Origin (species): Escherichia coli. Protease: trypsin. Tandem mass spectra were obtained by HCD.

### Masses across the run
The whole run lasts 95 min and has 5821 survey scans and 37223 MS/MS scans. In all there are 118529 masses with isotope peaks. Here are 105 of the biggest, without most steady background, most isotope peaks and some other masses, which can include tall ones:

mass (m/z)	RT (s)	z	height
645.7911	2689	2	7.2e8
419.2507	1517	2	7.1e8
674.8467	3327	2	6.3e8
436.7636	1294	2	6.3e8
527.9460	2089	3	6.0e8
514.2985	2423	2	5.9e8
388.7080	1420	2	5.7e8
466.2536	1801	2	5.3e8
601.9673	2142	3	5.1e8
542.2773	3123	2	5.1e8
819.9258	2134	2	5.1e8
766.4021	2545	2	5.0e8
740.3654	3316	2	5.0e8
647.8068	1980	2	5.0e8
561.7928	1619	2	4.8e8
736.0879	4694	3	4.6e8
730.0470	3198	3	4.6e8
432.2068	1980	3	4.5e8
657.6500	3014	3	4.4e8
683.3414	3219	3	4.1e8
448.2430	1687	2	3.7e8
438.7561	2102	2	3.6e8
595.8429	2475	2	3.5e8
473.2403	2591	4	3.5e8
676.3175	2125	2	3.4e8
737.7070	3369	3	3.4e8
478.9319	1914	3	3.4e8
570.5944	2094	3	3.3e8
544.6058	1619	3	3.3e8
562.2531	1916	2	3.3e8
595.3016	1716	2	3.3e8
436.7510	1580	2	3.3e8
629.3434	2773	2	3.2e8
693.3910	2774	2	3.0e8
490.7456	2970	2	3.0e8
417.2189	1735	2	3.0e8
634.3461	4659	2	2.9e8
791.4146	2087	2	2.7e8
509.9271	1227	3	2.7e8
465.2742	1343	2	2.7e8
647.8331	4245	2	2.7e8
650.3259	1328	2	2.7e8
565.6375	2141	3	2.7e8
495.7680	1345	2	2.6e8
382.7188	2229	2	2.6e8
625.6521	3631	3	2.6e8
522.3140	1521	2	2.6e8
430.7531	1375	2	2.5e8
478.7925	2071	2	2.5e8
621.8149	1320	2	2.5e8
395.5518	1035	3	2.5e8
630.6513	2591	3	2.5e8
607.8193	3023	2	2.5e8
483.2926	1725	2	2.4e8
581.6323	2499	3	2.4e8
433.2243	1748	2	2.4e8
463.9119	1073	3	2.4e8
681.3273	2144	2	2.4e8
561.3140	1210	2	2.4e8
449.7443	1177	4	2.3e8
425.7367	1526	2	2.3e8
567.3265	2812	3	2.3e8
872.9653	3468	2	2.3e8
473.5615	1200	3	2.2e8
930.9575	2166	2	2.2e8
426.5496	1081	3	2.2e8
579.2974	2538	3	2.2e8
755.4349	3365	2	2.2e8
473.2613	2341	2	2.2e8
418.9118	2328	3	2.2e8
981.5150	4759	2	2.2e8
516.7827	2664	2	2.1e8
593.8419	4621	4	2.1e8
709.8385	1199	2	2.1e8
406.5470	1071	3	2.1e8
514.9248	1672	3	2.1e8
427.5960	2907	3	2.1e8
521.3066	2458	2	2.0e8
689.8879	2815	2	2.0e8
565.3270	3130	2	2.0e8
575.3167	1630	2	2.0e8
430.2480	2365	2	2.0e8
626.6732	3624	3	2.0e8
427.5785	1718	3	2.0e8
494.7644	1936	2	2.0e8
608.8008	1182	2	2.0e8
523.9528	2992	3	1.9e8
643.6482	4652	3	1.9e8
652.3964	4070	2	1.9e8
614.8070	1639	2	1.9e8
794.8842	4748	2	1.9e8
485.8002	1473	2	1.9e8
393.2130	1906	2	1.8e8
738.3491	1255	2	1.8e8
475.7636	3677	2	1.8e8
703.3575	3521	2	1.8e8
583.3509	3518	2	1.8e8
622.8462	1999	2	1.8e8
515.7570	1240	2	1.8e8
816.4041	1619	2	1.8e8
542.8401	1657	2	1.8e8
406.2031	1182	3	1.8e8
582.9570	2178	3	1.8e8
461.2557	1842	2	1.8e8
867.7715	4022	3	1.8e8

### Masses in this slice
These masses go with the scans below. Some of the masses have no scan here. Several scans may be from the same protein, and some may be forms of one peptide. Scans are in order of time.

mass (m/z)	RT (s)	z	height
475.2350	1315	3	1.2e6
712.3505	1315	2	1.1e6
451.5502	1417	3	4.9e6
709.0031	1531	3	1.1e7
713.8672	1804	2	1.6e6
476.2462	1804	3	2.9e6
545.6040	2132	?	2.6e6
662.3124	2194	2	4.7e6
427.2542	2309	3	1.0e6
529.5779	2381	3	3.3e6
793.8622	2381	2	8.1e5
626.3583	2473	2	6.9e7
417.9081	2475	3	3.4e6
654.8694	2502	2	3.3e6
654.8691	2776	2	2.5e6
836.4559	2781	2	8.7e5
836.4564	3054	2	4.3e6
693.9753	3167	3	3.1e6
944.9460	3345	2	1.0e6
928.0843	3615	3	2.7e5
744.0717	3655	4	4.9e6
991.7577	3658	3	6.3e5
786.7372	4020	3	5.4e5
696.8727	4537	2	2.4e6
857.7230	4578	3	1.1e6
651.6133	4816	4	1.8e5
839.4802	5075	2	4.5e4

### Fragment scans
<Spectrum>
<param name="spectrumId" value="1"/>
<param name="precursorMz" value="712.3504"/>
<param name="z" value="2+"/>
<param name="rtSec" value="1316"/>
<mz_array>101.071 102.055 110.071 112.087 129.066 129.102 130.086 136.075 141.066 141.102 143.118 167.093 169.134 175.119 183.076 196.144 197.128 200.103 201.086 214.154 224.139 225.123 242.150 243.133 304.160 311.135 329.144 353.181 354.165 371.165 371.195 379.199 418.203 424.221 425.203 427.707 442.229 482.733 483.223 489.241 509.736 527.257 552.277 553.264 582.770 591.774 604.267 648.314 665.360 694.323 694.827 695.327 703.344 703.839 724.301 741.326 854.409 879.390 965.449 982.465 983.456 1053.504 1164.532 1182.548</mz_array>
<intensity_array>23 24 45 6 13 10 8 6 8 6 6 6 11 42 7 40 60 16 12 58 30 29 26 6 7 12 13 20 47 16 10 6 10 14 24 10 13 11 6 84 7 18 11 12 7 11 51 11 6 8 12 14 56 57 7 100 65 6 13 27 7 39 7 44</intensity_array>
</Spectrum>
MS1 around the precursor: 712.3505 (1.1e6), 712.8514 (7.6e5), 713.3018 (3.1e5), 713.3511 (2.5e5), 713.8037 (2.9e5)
Possible peptides: {"QLEAQLHDANER": "99%"}
Protein: Probable ATP-binding protein YheS (yheS, P63390)
Fragment ions:
m/z 101.071: a1
m/z 102.055: immonium E
m/z 110.071: immonium H
m/z 112.087: immonium R-NH3
m/z 175.119: y1
m/z 183.076: internal-EA-H2O
m/z 200.103: internal-AQ
m/z 201.086: internal-EA
m/z 214.154: a2
m/z 224.139: b2-H2O
m/z 225.123: b2-NH3
m/z 242.150: b2
m/z 243.133: internal-LE
m/z 304.160: y2
m/z 311.135: internal-EAQ-H2O
m/z 329.144: internal-EAQ
m/z 353.181: b3-H2O
m/z 354.165: b3-NH3
m/z 371.165: y6++
m/z 371.195: b3
m/z 418.203: y3
m/z 424.221: b4-H2O
m/z 425.203: b4-NH3
m/z 427.707: y7++
m/z 442.229: b4
m/z 482.733: y8-H2O++
m/z 483.223: y8-NH3++
m/z 489.241: y4
m/z 527.257: y9++
m/z 552.277: b5-H2O
m/z 553.264: b5-NH3
m/z 582.770: y10-H2O++
m/z 591.774: y10++
m/z 604.267: y5
m/z 648.314: y11++
m/z 665.360: b6-H2O
m/z 703.344: precursor-H2O++
m/z 703.839: precursor-NH3++
m/z 724.301: y6-NH3
m/z 741.326: y6
m/z 854.409: y7
m/z 965.449: y8-NH3
m/z 982.465: y8
m/z 1053.504: y9
m/z 1164.532: y10-H2O
m/z 1182.548: y10

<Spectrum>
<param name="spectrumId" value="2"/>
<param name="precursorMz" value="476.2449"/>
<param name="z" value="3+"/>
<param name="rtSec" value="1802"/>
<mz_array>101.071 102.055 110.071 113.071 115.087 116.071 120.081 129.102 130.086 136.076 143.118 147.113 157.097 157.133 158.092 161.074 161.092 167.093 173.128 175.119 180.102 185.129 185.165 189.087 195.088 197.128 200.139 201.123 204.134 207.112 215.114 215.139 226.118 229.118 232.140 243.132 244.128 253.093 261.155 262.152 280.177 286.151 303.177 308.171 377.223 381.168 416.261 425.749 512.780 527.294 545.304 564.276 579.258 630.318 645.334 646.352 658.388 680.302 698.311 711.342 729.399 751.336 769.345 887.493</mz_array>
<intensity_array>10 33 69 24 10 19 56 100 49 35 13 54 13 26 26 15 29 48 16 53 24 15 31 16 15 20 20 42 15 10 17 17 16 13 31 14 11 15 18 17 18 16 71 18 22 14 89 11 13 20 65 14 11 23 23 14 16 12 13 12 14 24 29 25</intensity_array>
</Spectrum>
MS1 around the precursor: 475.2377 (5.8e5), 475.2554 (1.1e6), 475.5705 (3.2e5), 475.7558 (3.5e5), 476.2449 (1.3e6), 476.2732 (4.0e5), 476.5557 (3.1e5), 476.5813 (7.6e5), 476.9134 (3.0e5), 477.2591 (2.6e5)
Possible peptides: {"TSVDHGTALELAGR": "90%"}
Protein: 4-hydroxythreonine-4-phosphate dehydrogenase (pdxA, P58713)
Fragment ions:
m/z 102.055: immonium E
m/z 110.071: immonium H
m/z 158.092: y1-NH3
m/z 161.092: a2
m/z 175.119: y1
m/z 189.087: b2
m/z 215.114: y2-NH3
m/z 232.140: y2
m/z 286.151: y3-NH3
m/z 303.177: y3
m/z 416.261: y4
m/z 512.780: y10++
m/z 527.294: y5-H2O
m/z 545.304: y5
m/z 658.388: y6
m/z 680.302: b7-H2O
m/z 698.311: b7
m/z 751.336: b8-H2O
m/z 769.345: b8
m/z 887.493: y9

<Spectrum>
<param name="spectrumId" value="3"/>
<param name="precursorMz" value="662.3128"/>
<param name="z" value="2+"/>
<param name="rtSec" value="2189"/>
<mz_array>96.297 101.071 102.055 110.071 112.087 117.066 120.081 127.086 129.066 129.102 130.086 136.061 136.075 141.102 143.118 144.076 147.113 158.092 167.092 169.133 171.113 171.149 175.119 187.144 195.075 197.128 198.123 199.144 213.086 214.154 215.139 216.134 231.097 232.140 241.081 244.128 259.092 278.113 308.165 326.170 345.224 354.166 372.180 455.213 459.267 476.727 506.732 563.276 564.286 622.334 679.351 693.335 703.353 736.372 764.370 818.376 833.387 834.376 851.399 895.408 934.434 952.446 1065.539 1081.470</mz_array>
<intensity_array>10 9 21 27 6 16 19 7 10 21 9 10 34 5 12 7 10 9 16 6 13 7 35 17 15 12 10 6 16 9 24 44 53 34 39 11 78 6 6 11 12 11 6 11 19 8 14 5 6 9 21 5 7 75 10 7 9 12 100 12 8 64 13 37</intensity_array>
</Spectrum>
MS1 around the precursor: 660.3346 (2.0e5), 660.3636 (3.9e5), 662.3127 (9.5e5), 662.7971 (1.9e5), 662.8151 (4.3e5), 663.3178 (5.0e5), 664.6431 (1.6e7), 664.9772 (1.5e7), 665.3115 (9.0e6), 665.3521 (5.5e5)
Possible peptides: {"EELTN(deam)GGYNIGR": "99%"}
Protein: Phosphopentomutase (deoB, P0A6K8)
Fragment ions:
m/z 102.055: a1
m/z 112.087: immonium R-NH3
m/z 136.075: immonium Y
m/z 143.118: internal-IG-CO
m/z 158.092: y1-NH3
m/z 171.113: internal-IG
m/z 175.119: y1
m/z 187.144: internal-LT-CO
m/z 197.128: internal-LT-H2O
m/z 215.139: internal-LT
m/z 231.097: a2
m/z 232.140: y2
m/z 241.081: b2-H2O
m/z 259.092: b2
m/z 278.113: internal-YN
m/z 345.224: y3
m/z 354.166: b3-H2O
m/z 372.180: b3
m/z 455.213: b4-H2O
m/z 459.267: y4
m/z 476.727: y9++
m/z 622.334: y5
m/z 679.351: y6
m/z 736.372: y7
m/z 834.376: y8-NH3
m/z 851.399: y8
m/z 934.434: y9-H2O
m/z 952.446: y9
m/z 1065.539: y10

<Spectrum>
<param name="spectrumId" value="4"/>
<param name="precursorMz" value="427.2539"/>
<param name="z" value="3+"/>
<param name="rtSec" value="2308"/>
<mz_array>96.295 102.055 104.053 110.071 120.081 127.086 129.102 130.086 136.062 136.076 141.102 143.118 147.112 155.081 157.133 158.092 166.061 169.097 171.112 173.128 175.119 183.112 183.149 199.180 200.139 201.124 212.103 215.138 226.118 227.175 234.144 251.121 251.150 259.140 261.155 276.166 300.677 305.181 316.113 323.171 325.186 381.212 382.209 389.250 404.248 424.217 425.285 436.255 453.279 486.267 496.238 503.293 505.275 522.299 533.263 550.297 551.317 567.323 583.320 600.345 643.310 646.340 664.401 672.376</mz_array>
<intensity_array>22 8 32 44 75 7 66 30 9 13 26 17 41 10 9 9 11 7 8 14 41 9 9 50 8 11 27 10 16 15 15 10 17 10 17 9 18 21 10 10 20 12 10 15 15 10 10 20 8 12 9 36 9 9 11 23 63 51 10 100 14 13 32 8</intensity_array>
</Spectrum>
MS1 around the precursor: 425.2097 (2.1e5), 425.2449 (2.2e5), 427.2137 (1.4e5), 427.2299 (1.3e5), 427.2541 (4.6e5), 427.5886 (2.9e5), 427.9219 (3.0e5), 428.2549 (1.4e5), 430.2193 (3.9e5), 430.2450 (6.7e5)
Possible peptides: {"(cam)-KGPLNLPNLTR": "55%"}
Protein: Phosphopentomutase (deoB, P0A6K8), if the peptide is right
Fragment ions:
m/z 158.092: y1-NH3
m/z 175.119: y1
m/z 226.118: b2-NH3
m/z 259.140: y2-NH3
m/z 276.166: y2
m/z 300.677: y5++
m/z 323.171: b3-NH3
m/z 325.186: internal-PLN
m/z 382.209: internal-GPLN
m/z 389.250: y3
m/z 425.285: a4
m/z 436.255: b4-NH3
m/z 453.279: b4
m/z 486.267: y4-NH3
m/z 503.293: y4
m/z 550.297: b5-NH3
m/z 567.323: b5
m/z 583.320: y5-NH3
m/z 600.345: y5

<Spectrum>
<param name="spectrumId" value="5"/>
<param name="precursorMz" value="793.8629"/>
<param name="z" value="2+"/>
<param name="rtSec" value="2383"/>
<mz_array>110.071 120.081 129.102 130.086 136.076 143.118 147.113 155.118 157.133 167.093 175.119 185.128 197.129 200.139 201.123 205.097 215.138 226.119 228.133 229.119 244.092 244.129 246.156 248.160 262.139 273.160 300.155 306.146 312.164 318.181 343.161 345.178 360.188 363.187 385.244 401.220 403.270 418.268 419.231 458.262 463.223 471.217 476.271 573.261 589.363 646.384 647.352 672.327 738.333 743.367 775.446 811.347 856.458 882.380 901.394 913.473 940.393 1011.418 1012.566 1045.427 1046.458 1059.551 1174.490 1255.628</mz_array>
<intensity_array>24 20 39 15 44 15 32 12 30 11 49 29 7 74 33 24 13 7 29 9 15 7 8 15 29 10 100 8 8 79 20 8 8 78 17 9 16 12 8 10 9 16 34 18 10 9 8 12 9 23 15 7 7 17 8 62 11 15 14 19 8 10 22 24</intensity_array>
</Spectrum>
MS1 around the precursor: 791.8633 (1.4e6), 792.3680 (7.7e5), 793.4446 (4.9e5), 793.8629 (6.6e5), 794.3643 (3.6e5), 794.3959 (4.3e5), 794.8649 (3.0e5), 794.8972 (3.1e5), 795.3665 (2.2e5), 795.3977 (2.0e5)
Possible peptides: {"IADIYANC(gsh)GITK": "90%"}
Protein: Phosphopentomutase (deoB, P0A6K8)
Fragment ions:
m/z 129.102: y1-H2O
m/z 130.086: y1-NH3
m/z 136.076: immonium Y
m/z 147.113: y1
m/z 157.133: a2
m/z 185.128: b2
m/z 248.160: y2
m/z 300.155: b3
m/z 418.268: y4
m/z 647.352: b6
m/z 743.367: b7-H2O
m/z 940.393: y6
m/z 1011.418: y7
m/z 1174.490: y8

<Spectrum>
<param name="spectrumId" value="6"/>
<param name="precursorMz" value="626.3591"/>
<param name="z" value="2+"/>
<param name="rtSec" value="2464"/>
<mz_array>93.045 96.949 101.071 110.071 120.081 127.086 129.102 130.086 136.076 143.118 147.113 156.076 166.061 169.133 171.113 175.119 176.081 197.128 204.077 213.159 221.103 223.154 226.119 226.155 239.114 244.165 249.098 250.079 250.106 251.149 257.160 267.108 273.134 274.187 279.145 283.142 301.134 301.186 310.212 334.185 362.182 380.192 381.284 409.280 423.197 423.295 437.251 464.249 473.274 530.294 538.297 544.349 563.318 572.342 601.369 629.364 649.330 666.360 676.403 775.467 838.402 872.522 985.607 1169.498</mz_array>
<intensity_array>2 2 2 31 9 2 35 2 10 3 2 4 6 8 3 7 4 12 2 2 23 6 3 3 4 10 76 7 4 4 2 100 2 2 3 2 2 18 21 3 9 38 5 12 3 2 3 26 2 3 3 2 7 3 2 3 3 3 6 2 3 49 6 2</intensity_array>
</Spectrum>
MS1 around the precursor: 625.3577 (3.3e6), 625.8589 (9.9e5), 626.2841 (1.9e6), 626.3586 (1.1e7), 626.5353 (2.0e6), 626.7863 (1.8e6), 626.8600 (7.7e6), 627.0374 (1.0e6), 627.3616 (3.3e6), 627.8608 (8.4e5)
Possible peptides: {"EHIPVLVYGPK": "99%"}
Protein: Phosphopentomutase (deoB, P0A6K8)
Fragment ions:
m/z 110.071: immonium H
m/z 129.102: y1-H2O
m/z 130.086: y1-NH3
m/z 136.076: immonium Y
m/z 147.113: y1
m/z 169.133: internal-PV-CO
m/z 197.128: internal-PV
m/z 213.159: internal-VL
m/z 223.154: internal-HI-CO
m/z 226.155: y2-H2O
m/z 239.114: a2
m/z 244.165: y2
m/z 249.098: b2-H2O
m/z 251.149: internal-HI
m/z 267.108: b2
m/z 301.186: y3
m/z 310.212: internal-IPV
m/z 362.182: b3-H2O
m/z 380.192: b3
m/z 409.280: internal-PVLV
m/z 423.295: internal-IPVL
m/z 464.249: y4
m/z 563.318: y5
m/z 572.342: internal-PVLVY
m/z 629.364: internal-PVLVYG
m/z 676.403: y6
m/z 775.467: y7
m/z 872.522: y8
m/z 985.607: y9

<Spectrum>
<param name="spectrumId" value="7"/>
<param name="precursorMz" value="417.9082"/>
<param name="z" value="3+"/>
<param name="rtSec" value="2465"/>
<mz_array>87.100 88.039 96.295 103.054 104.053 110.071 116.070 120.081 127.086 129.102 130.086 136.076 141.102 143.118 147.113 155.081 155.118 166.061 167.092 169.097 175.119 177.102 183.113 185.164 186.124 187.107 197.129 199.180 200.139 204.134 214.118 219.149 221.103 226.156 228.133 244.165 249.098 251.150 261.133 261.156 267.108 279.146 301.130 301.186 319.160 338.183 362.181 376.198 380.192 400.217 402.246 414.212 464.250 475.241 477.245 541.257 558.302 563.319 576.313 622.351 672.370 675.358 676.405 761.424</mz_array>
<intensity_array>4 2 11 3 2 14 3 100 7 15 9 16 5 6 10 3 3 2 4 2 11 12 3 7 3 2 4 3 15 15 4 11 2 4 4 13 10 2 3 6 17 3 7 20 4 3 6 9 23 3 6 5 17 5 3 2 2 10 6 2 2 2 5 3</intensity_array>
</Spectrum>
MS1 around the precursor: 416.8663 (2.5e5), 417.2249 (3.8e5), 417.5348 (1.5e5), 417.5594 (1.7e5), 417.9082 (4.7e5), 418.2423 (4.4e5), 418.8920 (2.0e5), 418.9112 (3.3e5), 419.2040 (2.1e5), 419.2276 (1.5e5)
The same neutral mass as scan 6, at another charge and at about the same time. The peaks in common include scan 6's b2, b3, y1, y2, y3, y4, y5 and y6.
Possible peptides: {"EHIPVLVYGPK": "99%"}
Protein: Phosphopentomutase (deoB, P0A6K8)
Fragment ions:
m/z 110.071: immonium H
m/z 129.102: y1-H2O
m/z 130.086: y1-NH3
m/z 136.076: immonium Y
m/z 147.113: y1
m/z 226.156: y2-H2O
m/z 244.165: y2
m/z 249.098: b2-H2O
m/z 267.108: b2
m/z 301.186: y3
m/z 362.181: b3-H2O
m/z 380.192: b3
m/z 464.250: y4
m/z 477.245: b4
m/z 558.302: b5-H2O
m/z 563.319: y5
m/z 576.313: b5
m/z 676.405: y6

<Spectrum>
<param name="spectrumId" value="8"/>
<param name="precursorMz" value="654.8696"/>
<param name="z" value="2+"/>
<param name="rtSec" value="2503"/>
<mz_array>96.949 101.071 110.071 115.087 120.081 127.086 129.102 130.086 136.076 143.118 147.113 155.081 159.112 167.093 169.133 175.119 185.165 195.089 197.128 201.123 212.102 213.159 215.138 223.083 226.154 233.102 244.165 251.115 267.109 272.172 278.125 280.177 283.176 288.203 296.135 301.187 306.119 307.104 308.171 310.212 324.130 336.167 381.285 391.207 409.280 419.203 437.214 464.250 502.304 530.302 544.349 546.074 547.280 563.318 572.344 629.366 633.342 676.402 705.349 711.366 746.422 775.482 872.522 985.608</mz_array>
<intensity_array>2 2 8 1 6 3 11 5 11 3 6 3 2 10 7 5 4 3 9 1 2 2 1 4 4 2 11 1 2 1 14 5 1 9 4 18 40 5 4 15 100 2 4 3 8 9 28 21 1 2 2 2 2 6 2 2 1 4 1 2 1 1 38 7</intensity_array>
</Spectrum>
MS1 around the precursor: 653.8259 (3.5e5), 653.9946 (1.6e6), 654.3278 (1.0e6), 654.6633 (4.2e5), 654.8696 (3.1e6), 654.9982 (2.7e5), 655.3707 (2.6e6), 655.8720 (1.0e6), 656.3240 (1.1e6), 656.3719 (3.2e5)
Possible peptides: {"(cam)-EHIPVLVYGPK": "45%", "EH(cam)IPVLVYGPK": "25%"}
Protein: Phosphopentomutase (deoB, P0A6K8), if the peptide is right
Fragment ions, assuming the first:
m/z 110.071: immonium H
m/z 127.086: internal-GP-CO
m/z 129.102: y1-H2O
m/z 130.086: y1-NH3
m/z 136.076: immonium Y
m/z 147.113: y1
m/z 155.081: internal-GP
m/z 169.133: internal-PV-CO
m/z 185.165: internal-VL-CO
m/z 197.128: internal-PV
m/z 213.159: internal-VL
m/z 226.154: y2-H2O
m/z 244.165: y2
m/z 283.176: y3-H2O
m/z 296.135: a2
m/z 301.187: y3
m/z 306.119: b2-H2O
m/z 310.212: internal-IPV
m/z 324.130: b2
m/z 409.280: internal-PVLV
m/z 419.203: b3-H2O
m/z 437.214: b3
m/z 464.250: y4
m/z 563.318: y5
m/z 572.344: internal-PVLVY
m/z 629.366: internal-PVLVYG
m/z 676.402: y6
m/z 746.422: b6
m/z 872.522: y8
m/z 985.608: y9

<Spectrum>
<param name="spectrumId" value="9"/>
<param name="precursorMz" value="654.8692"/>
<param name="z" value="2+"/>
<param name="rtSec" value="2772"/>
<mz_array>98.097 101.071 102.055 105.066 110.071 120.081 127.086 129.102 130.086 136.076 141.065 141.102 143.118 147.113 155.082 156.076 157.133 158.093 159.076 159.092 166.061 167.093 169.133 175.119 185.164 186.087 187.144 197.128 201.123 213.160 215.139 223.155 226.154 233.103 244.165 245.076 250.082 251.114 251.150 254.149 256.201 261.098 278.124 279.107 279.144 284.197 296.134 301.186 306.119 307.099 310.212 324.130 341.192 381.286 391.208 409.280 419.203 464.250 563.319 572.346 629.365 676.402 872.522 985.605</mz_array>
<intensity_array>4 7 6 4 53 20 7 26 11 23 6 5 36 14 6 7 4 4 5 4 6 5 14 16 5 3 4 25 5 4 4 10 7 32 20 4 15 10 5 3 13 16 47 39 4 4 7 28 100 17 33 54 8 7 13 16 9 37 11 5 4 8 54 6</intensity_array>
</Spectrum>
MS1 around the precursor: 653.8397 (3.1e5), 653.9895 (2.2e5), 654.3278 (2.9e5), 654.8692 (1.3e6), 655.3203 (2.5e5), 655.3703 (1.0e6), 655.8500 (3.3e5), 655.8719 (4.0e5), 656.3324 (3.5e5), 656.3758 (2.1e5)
Possible peptides: {"EH(cam)IPVLVYGPK": "40%", "(cam)-EHIPVLVYGPK": "30%"}
Protein: Phosphopentomutase (deoB, P0A6K8), if the peptide is right
Fragment ions, assuming the first:
m/z 102.055: a1
m/z 110.071: immonium H
m/z 127.086: internal-GP-CO
m/z 129.102: y1-H2O
m/z 130.086: y1-NH3
m/z 136.076: immonium Y
m/z 147.113: y1
m/z 155.082: internal-GP
m/z 169.133: internal-PV-CO
m/z 185.164: internal-VL-CO
m/z 197.128: internal-PV
m/z 213.160: internal-VL
m/z 226.154: y2-H2O
m/z 244.165: y2
m/z 296.134: a2
m/z 301.186: y3
m/z 306.119: b2-H2O
m/z 310.212: internal-IPV
m/z 324.130: b2
m/z 409.280: internal-PVLV
m/z 419.203: b3-H2O
m/z 464.250: y4
m/z 563.319: y5
m/z 572.346: internal-PVLVY
m/z 629.365: internal-PVLVYG
m/z 676.402: y6
m/z 872.522: y8
m/z 985.605: y9

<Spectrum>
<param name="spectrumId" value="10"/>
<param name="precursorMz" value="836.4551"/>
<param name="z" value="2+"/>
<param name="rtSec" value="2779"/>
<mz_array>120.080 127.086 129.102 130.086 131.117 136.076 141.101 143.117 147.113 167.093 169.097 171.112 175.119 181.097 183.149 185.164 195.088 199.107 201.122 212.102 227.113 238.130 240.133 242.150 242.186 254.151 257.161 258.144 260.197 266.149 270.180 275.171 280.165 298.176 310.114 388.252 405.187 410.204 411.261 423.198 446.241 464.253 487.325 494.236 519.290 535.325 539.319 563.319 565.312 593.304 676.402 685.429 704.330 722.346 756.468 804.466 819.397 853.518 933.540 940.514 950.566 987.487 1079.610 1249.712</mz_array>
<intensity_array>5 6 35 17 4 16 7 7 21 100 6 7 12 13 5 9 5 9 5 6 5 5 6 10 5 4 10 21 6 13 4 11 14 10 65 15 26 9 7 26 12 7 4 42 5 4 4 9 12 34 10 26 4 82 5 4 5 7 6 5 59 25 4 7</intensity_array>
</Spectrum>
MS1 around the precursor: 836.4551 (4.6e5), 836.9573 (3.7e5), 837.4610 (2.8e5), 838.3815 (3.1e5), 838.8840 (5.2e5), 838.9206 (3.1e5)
Possible peptides: {"(cam)-HDLAVEPPAPTVLQK": "65%", "H(cam)DLAVEPPAPTVLQK": "25%"}
Protein: Phosphopentomutase (deoB, P0A6K8)
Fragment ions, assuming the first:
m/z 129.102: y1-H2O
m/z 130.086: y1-NH3
m/z 141.101: internal-PA-CO
m/z 143.117: internal-AV-CO
m/z 147.113: y1
m/z 167.093: a1
m/z 169.097: internal-PA
m/z 171.112: internal-AV
m/z 181.097: internal-PT-H2O
m/z 195.088: b1
m/z 199.107: internal-PT
m/z 201.122: internal-TV
m/z 242.150: internal-LQ
m/z 257.161: y2-H2O
m/z 258.144: y2-NH3
m/z 266.149: internal-PPA
m/z 275.171: y2
m/z 280.165: internal-PTV-H2O
m/z 298.176: internal-PTV
m/z 310.114: b2
m/z 388.252: y3
m/z 405.187: b3-H2O
m/z 410.204: b7++
m/z 411.261: internal-PTVL
m/z 423.198: b3
m/z 464.253: internal-PPAPT
m/z 487.325: y4
m/z 494.236: b4
m/z 539.319: internal-PTVLQ
m/z 563.319: internal-PPAPTV
m/z 565.312: a5
m/z 593.304: b5
m/z 685.429: y6
m/z 704.330: b6-H2O
m/z 722.346: b6
m/z 756.468: y7
m/z 819.397: b7
m/z 853.518: y8
m/z 933.540: y9-NH3
m/z 950.566: y9
m/z 987.487: b9
m/z 1079.610: y10
m/z 1249.712: y12

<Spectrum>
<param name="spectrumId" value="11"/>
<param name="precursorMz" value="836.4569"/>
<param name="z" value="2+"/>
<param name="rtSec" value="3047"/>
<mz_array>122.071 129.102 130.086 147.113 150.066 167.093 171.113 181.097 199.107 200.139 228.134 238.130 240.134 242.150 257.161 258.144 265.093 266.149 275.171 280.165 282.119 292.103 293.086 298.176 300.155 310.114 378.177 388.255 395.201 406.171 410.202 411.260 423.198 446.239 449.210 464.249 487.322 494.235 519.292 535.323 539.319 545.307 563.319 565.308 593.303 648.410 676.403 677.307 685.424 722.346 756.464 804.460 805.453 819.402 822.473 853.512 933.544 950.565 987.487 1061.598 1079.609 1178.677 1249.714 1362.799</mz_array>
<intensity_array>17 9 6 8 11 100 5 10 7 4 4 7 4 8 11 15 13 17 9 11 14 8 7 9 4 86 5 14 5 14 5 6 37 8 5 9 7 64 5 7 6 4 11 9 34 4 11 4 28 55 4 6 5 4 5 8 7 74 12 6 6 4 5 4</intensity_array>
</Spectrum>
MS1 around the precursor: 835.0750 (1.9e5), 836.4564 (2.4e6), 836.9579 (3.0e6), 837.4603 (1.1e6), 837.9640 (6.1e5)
Possible peptides: {"(cam)-HDLAVEPPAPTVLQK": "65%", "H(cam)DLAVEPPAPTVLQK": "5%"}
Protein: Phosphopentomutase (deoB, P0A6K8), if the peptide is right
Fragment ions, assuming the first:
m/z 129.102: y1-H2O
m/z 130.086: y1-NH3
m/z 147.113: y1
m/z 167.093: a1
m/z 171.113: internal-AV
m/z 181.097: internal-PT-H2O
m/z 199.107: internal-PT
m/z 242.150: internal-LQ
m/z 257.161: y2-H2O
m/z 258.144: y2-NH3
m/z 266.149: internal-PPA
m/z 275.171: y2
m/z 280.165: internal-PTV-H2O
m/z 282.119: a2
m/z 292.103: b2-H2O
m/z 298.176: internal-PTV
m/z 300.155: internal-DLA
m/z 310.114: b2
m/z 388.255: y3
m/z 395.201: a3
m/z 410.202: b7++
m/z 411.260: internal-PTVL
m/z 423.198: b3
m/z 464.249: internal-PPAPT
m/z 487.322: y4
m/z 494.235: b4
m/z 539.319: internal-PTVLQ
m/z 563.319: internal-PPAPTV
m/z 565.308: a5
m/z 593.303: b5
m/z 685.424: y6
m/z 722.346: b6
m/z 756.464: y7
m/z 819.402: b7
m/z 853.512: y8
m/z 933.544: y9-NH3
m/z 950.565: y9
m/z 987.487: b9
m/z 1061.598: y10-H2O
m/z 1079.609: y10
m/z 1178.677: y11
m/z 1249.714: y12
m/z 1362.799: y13

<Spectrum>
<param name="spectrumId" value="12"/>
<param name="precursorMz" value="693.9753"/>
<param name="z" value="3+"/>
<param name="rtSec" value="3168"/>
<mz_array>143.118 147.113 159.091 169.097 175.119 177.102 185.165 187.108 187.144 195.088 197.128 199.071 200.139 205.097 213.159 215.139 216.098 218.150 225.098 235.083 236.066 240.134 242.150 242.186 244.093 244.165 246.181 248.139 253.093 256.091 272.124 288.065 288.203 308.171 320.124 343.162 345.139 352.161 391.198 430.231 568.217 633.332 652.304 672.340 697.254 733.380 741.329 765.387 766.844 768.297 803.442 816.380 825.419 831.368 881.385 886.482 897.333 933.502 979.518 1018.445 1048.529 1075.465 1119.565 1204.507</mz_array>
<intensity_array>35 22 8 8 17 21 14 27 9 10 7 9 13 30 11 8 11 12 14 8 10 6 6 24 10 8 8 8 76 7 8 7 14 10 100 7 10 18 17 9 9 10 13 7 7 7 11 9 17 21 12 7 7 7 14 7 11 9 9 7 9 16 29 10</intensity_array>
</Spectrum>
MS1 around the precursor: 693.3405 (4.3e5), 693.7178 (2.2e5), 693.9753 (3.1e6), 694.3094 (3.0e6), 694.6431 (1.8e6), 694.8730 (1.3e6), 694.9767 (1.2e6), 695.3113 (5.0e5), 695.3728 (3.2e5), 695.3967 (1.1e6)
Possible peptides: {"FGDVGADTLGHIAEAC(gsh)AK": "40%"}
Protein: Phosphopentomutase (deoB, P0A6K8), if the peptide is right
Fragment ions:
m/z 147.113: y1
m/z 177.102: a2
m/z 200.139: y2-H2O
m/z 205.097: b2
m/z 218.150: y2
m/z 244.093: internal-GAD
m/z 272.124: internal-GDV
m/z 308.171: internal-LGH
m/z 320.124: b3
m/z 343.162: internal-DVGA
m/z 345.139: internal-GADT
m/z 831.368: y14++
m/z 1204.507: y9

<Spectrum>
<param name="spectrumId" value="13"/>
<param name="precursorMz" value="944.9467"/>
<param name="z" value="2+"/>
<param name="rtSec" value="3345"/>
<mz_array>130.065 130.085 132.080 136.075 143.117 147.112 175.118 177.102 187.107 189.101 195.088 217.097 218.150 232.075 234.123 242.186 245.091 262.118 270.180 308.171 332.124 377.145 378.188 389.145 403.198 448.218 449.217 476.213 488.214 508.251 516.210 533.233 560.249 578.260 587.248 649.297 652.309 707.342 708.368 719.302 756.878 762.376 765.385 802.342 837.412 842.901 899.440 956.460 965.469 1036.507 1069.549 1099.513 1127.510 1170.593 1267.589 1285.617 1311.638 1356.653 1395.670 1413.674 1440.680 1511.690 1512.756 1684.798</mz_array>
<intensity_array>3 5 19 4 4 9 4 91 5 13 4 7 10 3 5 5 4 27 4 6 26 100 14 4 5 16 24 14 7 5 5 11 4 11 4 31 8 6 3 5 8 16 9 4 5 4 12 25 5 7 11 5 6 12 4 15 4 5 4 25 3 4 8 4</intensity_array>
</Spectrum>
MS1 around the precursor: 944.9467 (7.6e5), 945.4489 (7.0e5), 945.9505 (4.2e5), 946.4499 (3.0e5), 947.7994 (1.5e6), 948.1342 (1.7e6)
Possible peptides: {"(cam)-FGDVGADTLGHIAEAC(cam)AK": "80%"}
Protein: Phosphopentomutase (deoB, P0A6K8), if the peptide is right
Fragment ions:
m/z 130.085: y1-NH3
m/z 147.112: y1
m/z 177.102: a1
m/z 195.088: internal-GH
m/z 218.150: y2
m/z 232.075: internal-AC(cam)
m/z 234.123: a2
m/z 262.118: b2
m/z 308.171: internal-LGH
m/z 377.145: b3
m/z 448.218: a4
m/z 449.217: y4
m/z 476.213: b4
m/z 533.233: b5
m/z 560.249: y5-H2O
m/z 578.260: y5
m/z 649.297: y6
m/z 707.342: y14++
m/z 719.302: b7
m/z 756.878: y15++
m/z 762.376: y7
m/z 802.342: b8-H2O
m/z 842.901: y17++
m/z 899.440: y8
m/z 956.460: y9
m/z 1069.549: y10
m/z 1099.513: a11
m/z 1127.510: b11
m/z 1170.593: y11
m/z 1285.617: y12
m/z 1311.638: b13
m/z 1356.653: y13
m/z 1395.670: y14-H2O
m/z 1413.674: y14
m/z 1440.680: b14
m/z 1512.756: y15
m/z 1684.798: y17

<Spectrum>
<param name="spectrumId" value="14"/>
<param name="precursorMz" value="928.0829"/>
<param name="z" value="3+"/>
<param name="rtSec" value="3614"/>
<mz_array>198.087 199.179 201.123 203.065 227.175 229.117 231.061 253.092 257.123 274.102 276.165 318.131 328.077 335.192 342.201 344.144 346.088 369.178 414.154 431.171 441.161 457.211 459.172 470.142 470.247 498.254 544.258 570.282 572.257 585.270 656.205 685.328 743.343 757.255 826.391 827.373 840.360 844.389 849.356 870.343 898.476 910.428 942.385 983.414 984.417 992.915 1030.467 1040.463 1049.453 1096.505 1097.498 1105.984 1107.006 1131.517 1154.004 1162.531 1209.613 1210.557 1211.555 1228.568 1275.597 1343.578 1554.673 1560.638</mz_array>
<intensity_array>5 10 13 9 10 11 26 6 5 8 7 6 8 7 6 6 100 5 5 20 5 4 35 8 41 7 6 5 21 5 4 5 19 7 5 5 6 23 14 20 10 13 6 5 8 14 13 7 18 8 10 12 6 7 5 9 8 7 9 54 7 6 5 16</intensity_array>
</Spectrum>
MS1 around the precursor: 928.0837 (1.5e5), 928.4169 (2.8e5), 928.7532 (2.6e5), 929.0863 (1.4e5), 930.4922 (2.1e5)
Possible peptides: {"DDDILILTADHGC(cam)DPTWTGTDH(cam)TR": "90%"}
Protein: Phosphopentomutase (deoB, P0A6K8)
Fragment ions:
m/z 199.179: internal-IL-CO
m/z 201.123: internal-DI-CO
m/z 203.065: a2
m/z 227.175: internal-IL
m/z 229.117: internal-DI
m/z 231.061: b2
m/z 253.092: internal-DH
m/z 274.102: internal-GTD
m/z 276.165: y2
m/z 328.077: b3-H2O
m/z 342.201: internal-DIL
m/z 344.144: internal-DDI
m/z 346.088: b3
m/z 441.161: b4-H2O
m/z 459.172: b4
m/z 470.142: internal-DHGC(cam)
m/z 470.247: y3
m/z 544.258: a5
m/z 572.257: b5
m/z 585.270: y4
m/z 743.343: y6
m/z 827.373: y7-NH3
m/z 840.360: y14-H2O++
m/z 844.389: y7
m/z 849.356: y14++
m/z 942.385: y16++
m/z 992.915: y17++
m/z 1030.467: y8
m/z 1049.453: y18++
m/z 1105.984: y19++
m/z 1131.517: y9
m/z 1162.531: y20++
m/z 1210.557: y10-H2O
m/z 1211.555: y10-NH3
m/z 1228.568: y10
m/z 1554.673: b14
m/z 1560.638: y13

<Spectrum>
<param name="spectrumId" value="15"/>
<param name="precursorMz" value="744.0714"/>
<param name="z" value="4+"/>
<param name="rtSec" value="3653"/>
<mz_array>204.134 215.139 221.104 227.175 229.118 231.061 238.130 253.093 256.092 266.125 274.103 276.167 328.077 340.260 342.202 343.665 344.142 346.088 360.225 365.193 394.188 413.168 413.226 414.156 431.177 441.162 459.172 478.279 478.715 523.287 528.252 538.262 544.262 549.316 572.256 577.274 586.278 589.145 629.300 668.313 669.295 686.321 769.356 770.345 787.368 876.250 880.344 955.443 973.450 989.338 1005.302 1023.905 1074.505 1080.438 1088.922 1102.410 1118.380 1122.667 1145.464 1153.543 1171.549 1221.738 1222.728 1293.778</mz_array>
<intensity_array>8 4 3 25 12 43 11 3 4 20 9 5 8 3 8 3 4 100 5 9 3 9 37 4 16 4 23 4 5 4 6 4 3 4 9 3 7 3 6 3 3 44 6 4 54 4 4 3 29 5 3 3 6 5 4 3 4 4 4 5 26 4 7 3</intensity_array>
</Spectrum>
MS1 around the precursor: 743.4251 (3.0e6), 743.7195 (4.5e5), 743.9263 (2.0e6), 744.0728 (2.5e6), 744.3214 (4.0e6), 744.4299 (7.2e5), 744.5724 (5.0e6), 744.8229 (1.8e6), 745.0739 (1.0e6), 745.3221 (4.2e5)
Compared with scan 14, this peptide measures about 191.03 Da heavier. Recurring here: that scan's b2, b3, b4, b5 and y2.
Possible peptides: {"DDDILILTADHGC(gsh)DPTWTGTDHTR": "80%"}
Protein: Phosphopentomutase (deoB, P0A6K8), if the peptide is right
Fragment ions:
m/z 215.139: internal-LT
m/z 227.175: internal-IL
m/z 229.118: internal-DI
m/z 231.061: b2
m/z 253.093: internal-DH
m/z 256.092: internal-GTD-H2O
m/z 274.103: internal-GTD
m/z 276.167: y2
m/z 328.077: b3-H2O
m/z 340.260: internal-ILI
m/z 342.202: internal-DIL
m/z 343.665: y6++
m/z 346.088: b3
m/z 394.188: y7++
m/z 413.226: y3
m/z 431.177: a4
m/z 441.162: b4-H2O
m/z 459.172: b4
m/z 478.715: y8-NH3++
m/z 528.252: y4
m/z 544.262: a5
m/z 572.256: b5
m/z 577.274: y10-H2O++
m/z 586.278: y10++
m/z 629.300: y5
m/z 668.313: y6-H2O
m/z 669.295: y6-NH3
m/z 686.321: y6
m/z 769.356: y7-H2O
m/z 770.345: y7-NH3
m/z 787.368: y7
m/z 955.443: y8-H2O
m/z 973.450: y8
m/z 1074.505: y9
m/z 1153.543: y10-H2O
m/z 1171.549: y10

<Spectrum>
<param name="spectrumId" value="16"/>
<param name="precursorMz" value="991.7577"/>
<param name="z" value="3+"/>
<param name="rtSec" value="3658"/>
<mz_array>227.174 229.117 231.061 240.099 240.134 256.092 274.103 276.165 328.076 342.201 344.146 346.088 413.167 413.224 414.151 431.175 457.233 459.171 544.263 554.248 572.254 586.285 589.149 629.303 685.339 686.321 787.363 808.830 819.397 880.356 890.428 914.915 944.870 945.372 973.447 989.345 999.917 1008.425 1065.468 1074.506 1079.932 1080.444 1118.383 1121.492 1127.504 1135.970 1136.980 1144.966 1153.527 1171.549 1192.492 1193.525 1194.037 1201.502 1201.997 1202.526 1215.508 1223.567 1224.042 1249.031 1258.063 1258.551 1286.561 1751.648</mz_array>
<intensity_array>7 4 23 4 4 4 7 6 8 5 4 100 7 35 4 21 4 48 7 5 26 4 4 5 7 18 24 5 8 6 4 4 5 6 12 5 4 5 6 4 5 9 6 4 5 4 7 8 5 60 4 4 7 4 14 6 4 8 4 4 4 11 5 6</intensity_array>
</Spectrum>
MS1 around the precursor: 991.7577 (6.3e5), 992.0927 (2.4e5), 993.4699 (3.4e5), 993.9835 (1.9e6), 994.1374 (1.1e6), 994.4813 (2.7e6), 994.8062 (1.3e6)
Against scan 14, the neutral mass is about 191.02 Da heavier. Recurring here: scan 14's b2, b3, b4, b5 and y2. Moved by the same mass, divided by the ion's charge: that scan's y14++ to 944.870, y18++ to 1144.966, y19++ to 1201.502, y20++ to 1258.063.
Possible peptides: {"DDDILILTADHGC(gsh)DPTWTGTDHTR": "85%"}
Protein: Phosphopentomutase (deoB, P0A6K8)
Fragment ions:
m/z 227.174: internal-IL
m/z 229.117: internal-DI
m/z 231.061: b2
m/z 256.092: internal-GTD-H2O
m/z 274.103: internal-GTD
m/z 276.165: y2
m/z 328.076: b3-H2O
m/z 342.201: internal-DIL
m/z 344.146: internal-DDI
m/z 346.088: b3
m/z 413.224: y3
m/z 431.175: a4
m/z 459.171: b4
m/z 544.263: a5
m/z 554.248: b5-H2O
m/z 572.254: b5
m/z 586.285: y10++
m/z 629.303: y5
m/z 685.339: b6
m/z 686.321: y6
m/z 787.363: y7
m/z 944.870: y14++
m/z 945.372: y14++ iso1
m/z 973.447: y8
m/z 1074.506: y9
m/z 1135.970: y18-H2O++
m/z 1144.966: y18++
m/z 1153.527: y10-H2O
m/z 1171.549: y10
m/z 1192.492: y19-H2O++
m/z 1201.502: y19++
m/z 1249.031: y20-H2O++
m/z 1258.063: y20++
m/z 1286.561: y11

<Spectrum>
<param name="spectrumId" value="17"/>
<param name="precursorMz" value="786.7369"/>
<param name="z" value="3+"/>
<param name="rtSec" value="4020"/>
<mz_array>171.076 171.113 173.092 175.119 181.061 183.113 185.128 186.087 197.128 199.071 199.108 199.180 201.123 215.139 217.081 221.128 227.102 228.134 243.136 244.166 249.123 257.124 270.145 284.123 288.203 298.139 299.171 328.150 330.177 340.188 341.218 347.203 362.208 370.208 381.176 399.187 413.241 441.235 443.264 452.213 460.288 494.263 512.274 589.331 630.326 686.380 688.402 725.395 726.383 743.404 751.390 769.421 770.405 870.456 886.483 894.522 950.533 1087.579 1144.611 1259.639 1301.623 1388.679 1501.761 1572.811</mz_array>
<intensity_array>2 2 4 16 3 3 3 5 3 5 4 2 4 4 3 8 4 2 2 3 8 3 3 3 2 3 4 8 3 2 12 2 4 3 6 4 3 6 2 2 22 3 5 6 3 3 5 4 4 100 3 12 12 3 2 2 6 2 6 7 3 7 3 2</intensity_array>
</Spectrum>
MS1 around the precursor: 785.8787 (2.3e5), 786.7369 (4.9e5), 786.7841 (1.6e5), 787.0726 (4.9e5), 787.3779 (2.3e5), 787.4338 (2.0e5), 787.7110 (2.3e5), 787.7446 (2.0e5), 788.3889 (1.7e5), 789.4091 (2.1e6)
Possible peptides: {"ESVTAGQLAIEN(deam)GHYVVETLAR": "98%"}
Protein: 4-hydroxythreonine-4-phosphate dehydrogenase (pdxA, P58713)
Fragment ions:
m/z 175.119: y1
m/z 199.071: b2-H2O
m/z 217.081: b2
m/z 257.124: internal-AGQ
m/z 298.139: b3-H2O
m/z 299.171: internal-GQL
m/z 362.208: internal-YVV
m/z 370.208: internal-AGQL
m/z 399.187: b4-H2O
m/z 443.264: y4-NH3
m/z 460.288: y4
m/z 589.331: y5
m/z 630.326: y11++
m/z 688.402: y6
m/z 751.390: y13++
m/z 950.533: y8
m/z 1087.579: y9
m/z 1144.611: y10
m/z 1259.639: y11
m/z 1388.679: y12
m/z 1501.761: y13
m/z 1572.811: y14

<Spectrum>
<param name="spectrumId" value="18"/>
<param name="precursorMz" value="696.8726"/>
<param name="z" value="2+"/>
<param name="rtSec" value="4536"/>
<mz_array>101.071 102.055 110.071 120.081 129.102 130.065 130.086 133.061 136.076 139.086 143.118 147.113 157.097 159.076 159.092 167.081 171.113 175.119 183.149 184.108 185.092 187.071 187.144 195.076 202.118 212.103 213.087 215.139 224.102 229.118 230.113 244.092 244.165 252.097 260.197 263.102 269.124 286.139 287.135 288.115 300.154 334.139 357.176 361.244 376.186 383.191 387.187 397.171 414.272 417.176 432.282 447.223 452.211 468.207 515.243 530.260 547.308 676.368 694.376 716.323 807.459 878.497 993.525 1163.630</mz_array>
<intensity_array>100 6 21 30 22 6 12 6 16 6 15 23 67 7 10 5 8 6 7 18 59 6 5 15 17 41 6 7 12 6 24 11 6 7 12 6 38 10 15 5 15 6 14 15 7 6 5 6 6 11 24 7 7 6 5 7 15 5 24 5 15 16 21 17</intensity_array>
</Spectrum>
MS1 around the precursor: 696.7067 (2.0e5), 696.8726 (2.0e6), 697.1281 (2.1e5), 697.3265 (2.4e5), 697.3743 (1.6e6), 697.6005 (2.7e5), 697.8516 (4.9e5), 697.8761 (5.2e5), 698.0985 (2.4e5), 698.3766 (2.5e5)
Possible peptides: {"(cam)-ATGLDALFDATIK": "70%"}
Protein: Phosphopentomutase (deoB, P0A6K8), if the peptide is right
Fragment ions:
m/z 101.071: a1
m/z 120.081: immonium F
m/z 129.102: y1-H2O
m/z 130.086: y1-NH3
m/z 143.118: internal-GL-CO
m/z 147.113: y1
m/z 159.076: internal-TG
m/z 171.113: internal-GL
m/z 187.071: internal-DA
m/z 187.144: internal-TI-CO
m/z 202.118: a2
m/z 212.103: b2-H2O
m/z 215.139: internal-TI
m/z 229.118: internal-LD
m/z 230.113: b2
m/z 260.197: y2
m/z 263.102: internal-FD
m/z 269.124: b3-H2O
m/z 286.139: internal-GLD
m/z 287.135: b3
m/z 300.154: internal-LDA
m/z 334.139: internal-FDA
m/z 357.176: internal-GLDA
m/z 361.244: y3
m/z 376.186: internal-LFD
m/z 387.187: internal-TGLD
m/z 414.272: y4-H2O
m/z 432.282: y4
m/z 447.223: internal-DALF
m/z 515.243: b5
m/z 547.308: y5
m/z 676.368: y6-H2O
m/z 694.376: y6
m/z 807.459: y7
m/z 878.497: y8
m/z 993.525: y9
m/z 1163.630: y11

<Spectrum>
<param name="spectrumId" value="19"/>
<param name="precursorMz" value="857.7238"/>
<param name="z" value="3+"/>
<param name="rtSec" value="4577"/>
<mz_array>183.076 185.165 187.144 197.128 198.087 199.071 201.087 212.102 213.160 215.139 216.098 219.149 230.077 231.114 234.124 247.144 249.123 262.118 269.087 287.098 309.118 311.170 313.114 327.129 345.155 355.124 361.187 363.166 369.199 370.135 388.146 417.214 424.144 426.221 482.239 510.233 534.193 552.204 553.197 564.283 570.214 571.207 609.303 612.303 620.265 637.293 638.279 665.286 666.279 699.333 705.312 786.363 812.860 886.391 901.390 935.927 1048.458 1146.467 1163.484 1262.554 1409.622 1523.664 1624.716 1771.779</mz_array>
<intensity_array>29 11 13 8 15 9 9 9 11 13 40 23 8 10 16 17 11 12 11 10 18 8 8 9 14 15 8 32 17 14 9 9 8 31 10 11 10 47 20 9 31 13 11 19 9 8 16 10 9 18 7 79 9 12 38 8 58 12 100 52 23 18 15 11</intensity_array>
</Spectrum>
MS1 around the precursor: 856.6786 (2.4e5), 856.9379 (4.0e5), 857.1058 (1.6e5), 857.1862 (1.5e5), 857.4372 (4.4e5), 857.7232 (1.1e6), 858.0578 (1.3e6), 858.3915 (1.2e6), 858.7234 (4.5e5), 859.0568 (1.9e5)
Possible peptides: {"EAGDNTIVFTNFVDFDSSWGH(cam)R": "75%"}
Protein: Phosphopentomutase (deoB, P0A6K8), if the peptide is right
Fragment ions:
m/z 183.076: b2-H2O
m/z 185.165: internal-IV-CO
m/z 187.144: internal-TI-CO
m/z 197.128: internal-TI-H2O
m/z 198.087: internal-NT-H2O
m/z 201.087: b2
m/z 213.160: internal-IV
m/z 215.139: internal-TI
m/z 216.098: internal-NT
m/z 219.149: internal-VF-CO
m/z 230.077: internal-DN
m/z 231.114: internal-FT-H2O
m/z 234.124: internal-NF-CO
m/z 247.144: internal-VF
m/z 249.123: internal-FT
m/z 262.118: internal-NF
m/z 287.098: internal-GDN
m/z 345.155: internal-FTN-H2O
m/z 355.124: b4-H2O
m/z 361.187: internal-NFV
m/z 363.166: internal-FTN
m/z 369.199: y2
m/z 388.146: internal-GDNT
m/z 426.221: y3
m/z 510.233: internal-FTNF
m/z 570.214: b6-H2O
m/z 612.303: y4
m/z 699.333: y5
m/z 705.312: y11++
m/z 786.363: y6
m/z 812.860: y13++
m/z 886.391: y14++
m/z 901.390: y7
m/z 935.927: y15++
m/z 1048.458: y8
m/z 1146.467: y9-NH3
m/z 1163.484: y9
m/z 1262.554: y10
m/z 1409.622: y11
m/z 1523.664: y12
m/z 1624.716: y13
m/z 1771.779: y14

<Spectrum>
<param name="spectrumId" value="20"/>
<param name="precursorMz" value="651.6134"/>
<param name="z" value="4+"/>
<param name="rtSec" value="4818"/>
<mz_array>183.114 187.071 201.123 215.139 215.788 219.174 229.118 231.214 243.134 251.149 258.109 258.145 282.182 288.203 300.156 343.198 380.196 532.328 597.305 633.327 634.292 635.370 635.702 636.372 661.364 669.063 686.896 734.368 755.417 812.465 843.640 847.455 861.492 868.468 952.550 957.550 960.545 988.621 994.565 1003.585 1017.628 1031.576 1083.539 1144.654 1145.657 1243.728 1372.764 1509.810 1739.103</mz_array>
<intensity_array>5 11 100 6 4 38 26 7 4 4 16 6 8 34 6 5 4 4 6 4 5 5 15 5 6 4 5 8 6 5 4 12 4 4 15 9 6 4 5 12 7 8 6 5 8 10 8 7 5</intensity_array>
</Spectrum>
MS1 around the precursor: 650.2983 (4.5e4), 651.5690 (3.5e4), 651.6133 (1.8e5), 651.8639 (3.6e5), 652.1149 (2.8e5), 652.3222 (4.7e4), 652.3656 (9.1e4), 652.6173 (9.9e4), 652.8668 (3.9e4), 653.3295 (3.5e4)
Possible peptides: {"DIADAITPALLHEVIAILHH(cam)DLR": "60%", "DIADAITPALLHEVIAILHHD(cam)LR": "10%"}
Protein: 4-hydroxythreonine-4-phosphate dehydrogenase (pdxA, P58713), if the peptide is right
Fragment ions, assuming the first:
m/z 187.071: internal-AD
m/z 201.123: a2
m/z 215.139: internal-IT
m/z 229.118: b2
m/z 251.149: internal-LH
m/z 258.109: internal-ADA
m/z 282.182: internal-PAL
m/z 288.203: y2
m/z 300.156: b3
m/z 532.328: internal-PALLH
m/z 597.305: y4
m/z 635.370: y16+++
m/z 661.364: internal-PALLHE
m/z 686.896: y11++
m/z 734.368: y5
m/z 755.417: y12++
m/z 847.455: y6
m/z 952.550: y16++
m/z 960.545: y7
m/z 994.565: y17-NH3++
m/z 1031.576: y8
m/z 1144.654: y9
m/z 1243.728: y10
m/z 1372.764: y11
m/z 1509.810: y12

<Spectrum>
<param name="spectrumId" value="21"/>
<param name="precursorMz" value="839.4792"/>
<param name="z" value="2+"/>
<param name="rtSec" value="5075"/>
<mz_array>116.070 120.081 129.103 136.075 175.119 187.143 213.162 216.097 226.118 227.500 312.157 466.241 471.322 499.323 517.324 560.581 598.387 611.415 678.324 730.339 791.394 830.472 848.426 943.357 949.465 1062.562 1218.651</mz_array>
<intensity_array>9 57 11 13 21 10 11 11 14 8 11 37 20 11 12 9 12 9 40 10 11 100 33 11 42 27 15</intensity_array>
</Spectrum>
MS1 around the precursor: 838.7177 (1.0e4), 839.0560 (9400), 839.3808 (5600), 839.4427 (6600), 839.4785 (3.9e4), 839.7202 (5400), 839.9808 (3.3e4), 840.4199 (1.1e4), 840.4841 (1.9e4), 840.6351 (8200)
Possible peptides: no peptide assigned

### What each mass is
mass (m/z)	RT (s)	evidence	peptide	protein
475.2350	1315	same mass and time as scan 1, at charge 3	QLEAQLHDANER	yheS
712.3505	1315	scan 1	QLEAQLHDANER	yheS
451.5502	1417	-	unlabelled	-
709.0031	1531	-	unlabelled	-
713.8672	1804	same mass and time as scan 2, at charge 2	TSVDHGTALELAGR	pdxA
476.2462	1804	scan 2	TSVDHGTALELAGR	pdxA
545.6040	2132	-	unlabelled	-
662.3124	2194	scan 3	EELTN(deam)GGYNIGR	deoB
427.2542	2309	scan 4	(cam)-KGPLNLPNLTR (uncertain)	deoB, if the peptide is right
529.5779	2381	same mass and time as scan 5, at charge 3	IADIYANC(gsh)GITK	deoB
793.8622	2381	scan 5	IADIYANC(gsh)GITK	deoB
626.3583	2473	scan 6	EHIPVLVYGPK	deoB
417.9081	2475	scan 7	EHIPVLVYGPK	deoB
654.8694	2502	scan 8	(cam)-EHIPVLVYGPK (only a guess)	deoB, if the peptide is right
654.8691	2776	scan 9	EH(cam)IPVLVYGPK (only a guess)	deoB, if the peptide is right
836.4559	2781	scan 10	(cam)-HDLAVEPPAPTVLQK (site uncertain)	deoB
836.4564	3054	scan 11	(cam)-HDLAVEPPAPTVLQK (uncertain)	deoB, if the peptide is right
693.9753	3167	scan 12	FGDVGADTLGHIAEAC(gsh)AK (only a guess)	deoB, if the peptide is right
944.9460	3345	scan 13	(cam)-FGDVGADTLGHIAEAC(cam)AK (uncertain)	deoB, if the peptide is right
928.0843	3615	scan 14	DDDILILTADHGC(cam)DPTWTGTDH(cam)TR	deoB
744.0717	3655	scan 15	DDDILILTADHGC(gsh)DPTWTGTDHTR (uncertain)	deoB, if the peptide is right
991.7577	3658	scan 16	DDDILILTADHGC(gsh)DPTWTGTDHTR	deoB
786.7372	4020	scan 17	ESVTAGQLAIEN(deam)GHYVVETLAR	pdxA
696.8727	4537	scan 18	(cam)-ATGLDALFDATIK (uncertain)	deoB, if the peptide is right
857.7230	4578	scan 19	EAGDNTIVFTNFVDFDSSWGH(cam)R (uncertain)	deoB, if the peptide is right
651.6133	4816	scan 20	DIADAITPALLHEVIAILHH(cam)DLR (uncertain)	pdxA, if the peptide is right
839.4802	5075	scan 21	unlabelled	-

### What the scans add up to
- Scans 2 and 17: 2 peptides of 4-hydroxythreonine-4-phosphate dehydrogenase (pdxA, P58713). These scans cover residues 82-103 and 293-306 of its 329 residues. Scan 20 may belong here too.
- Scans 3, 5, 6, 7, 10, 14 and 16: 5 peptides of Phosphopentomutase (deoB, P0A6K8). These scans cover residues 199-210, 231-245, 260-271 and 338-372 of its 407 residues. Scans 4, 8, 9, 11, 12, 13, 15, 18 and 19 may belong here too.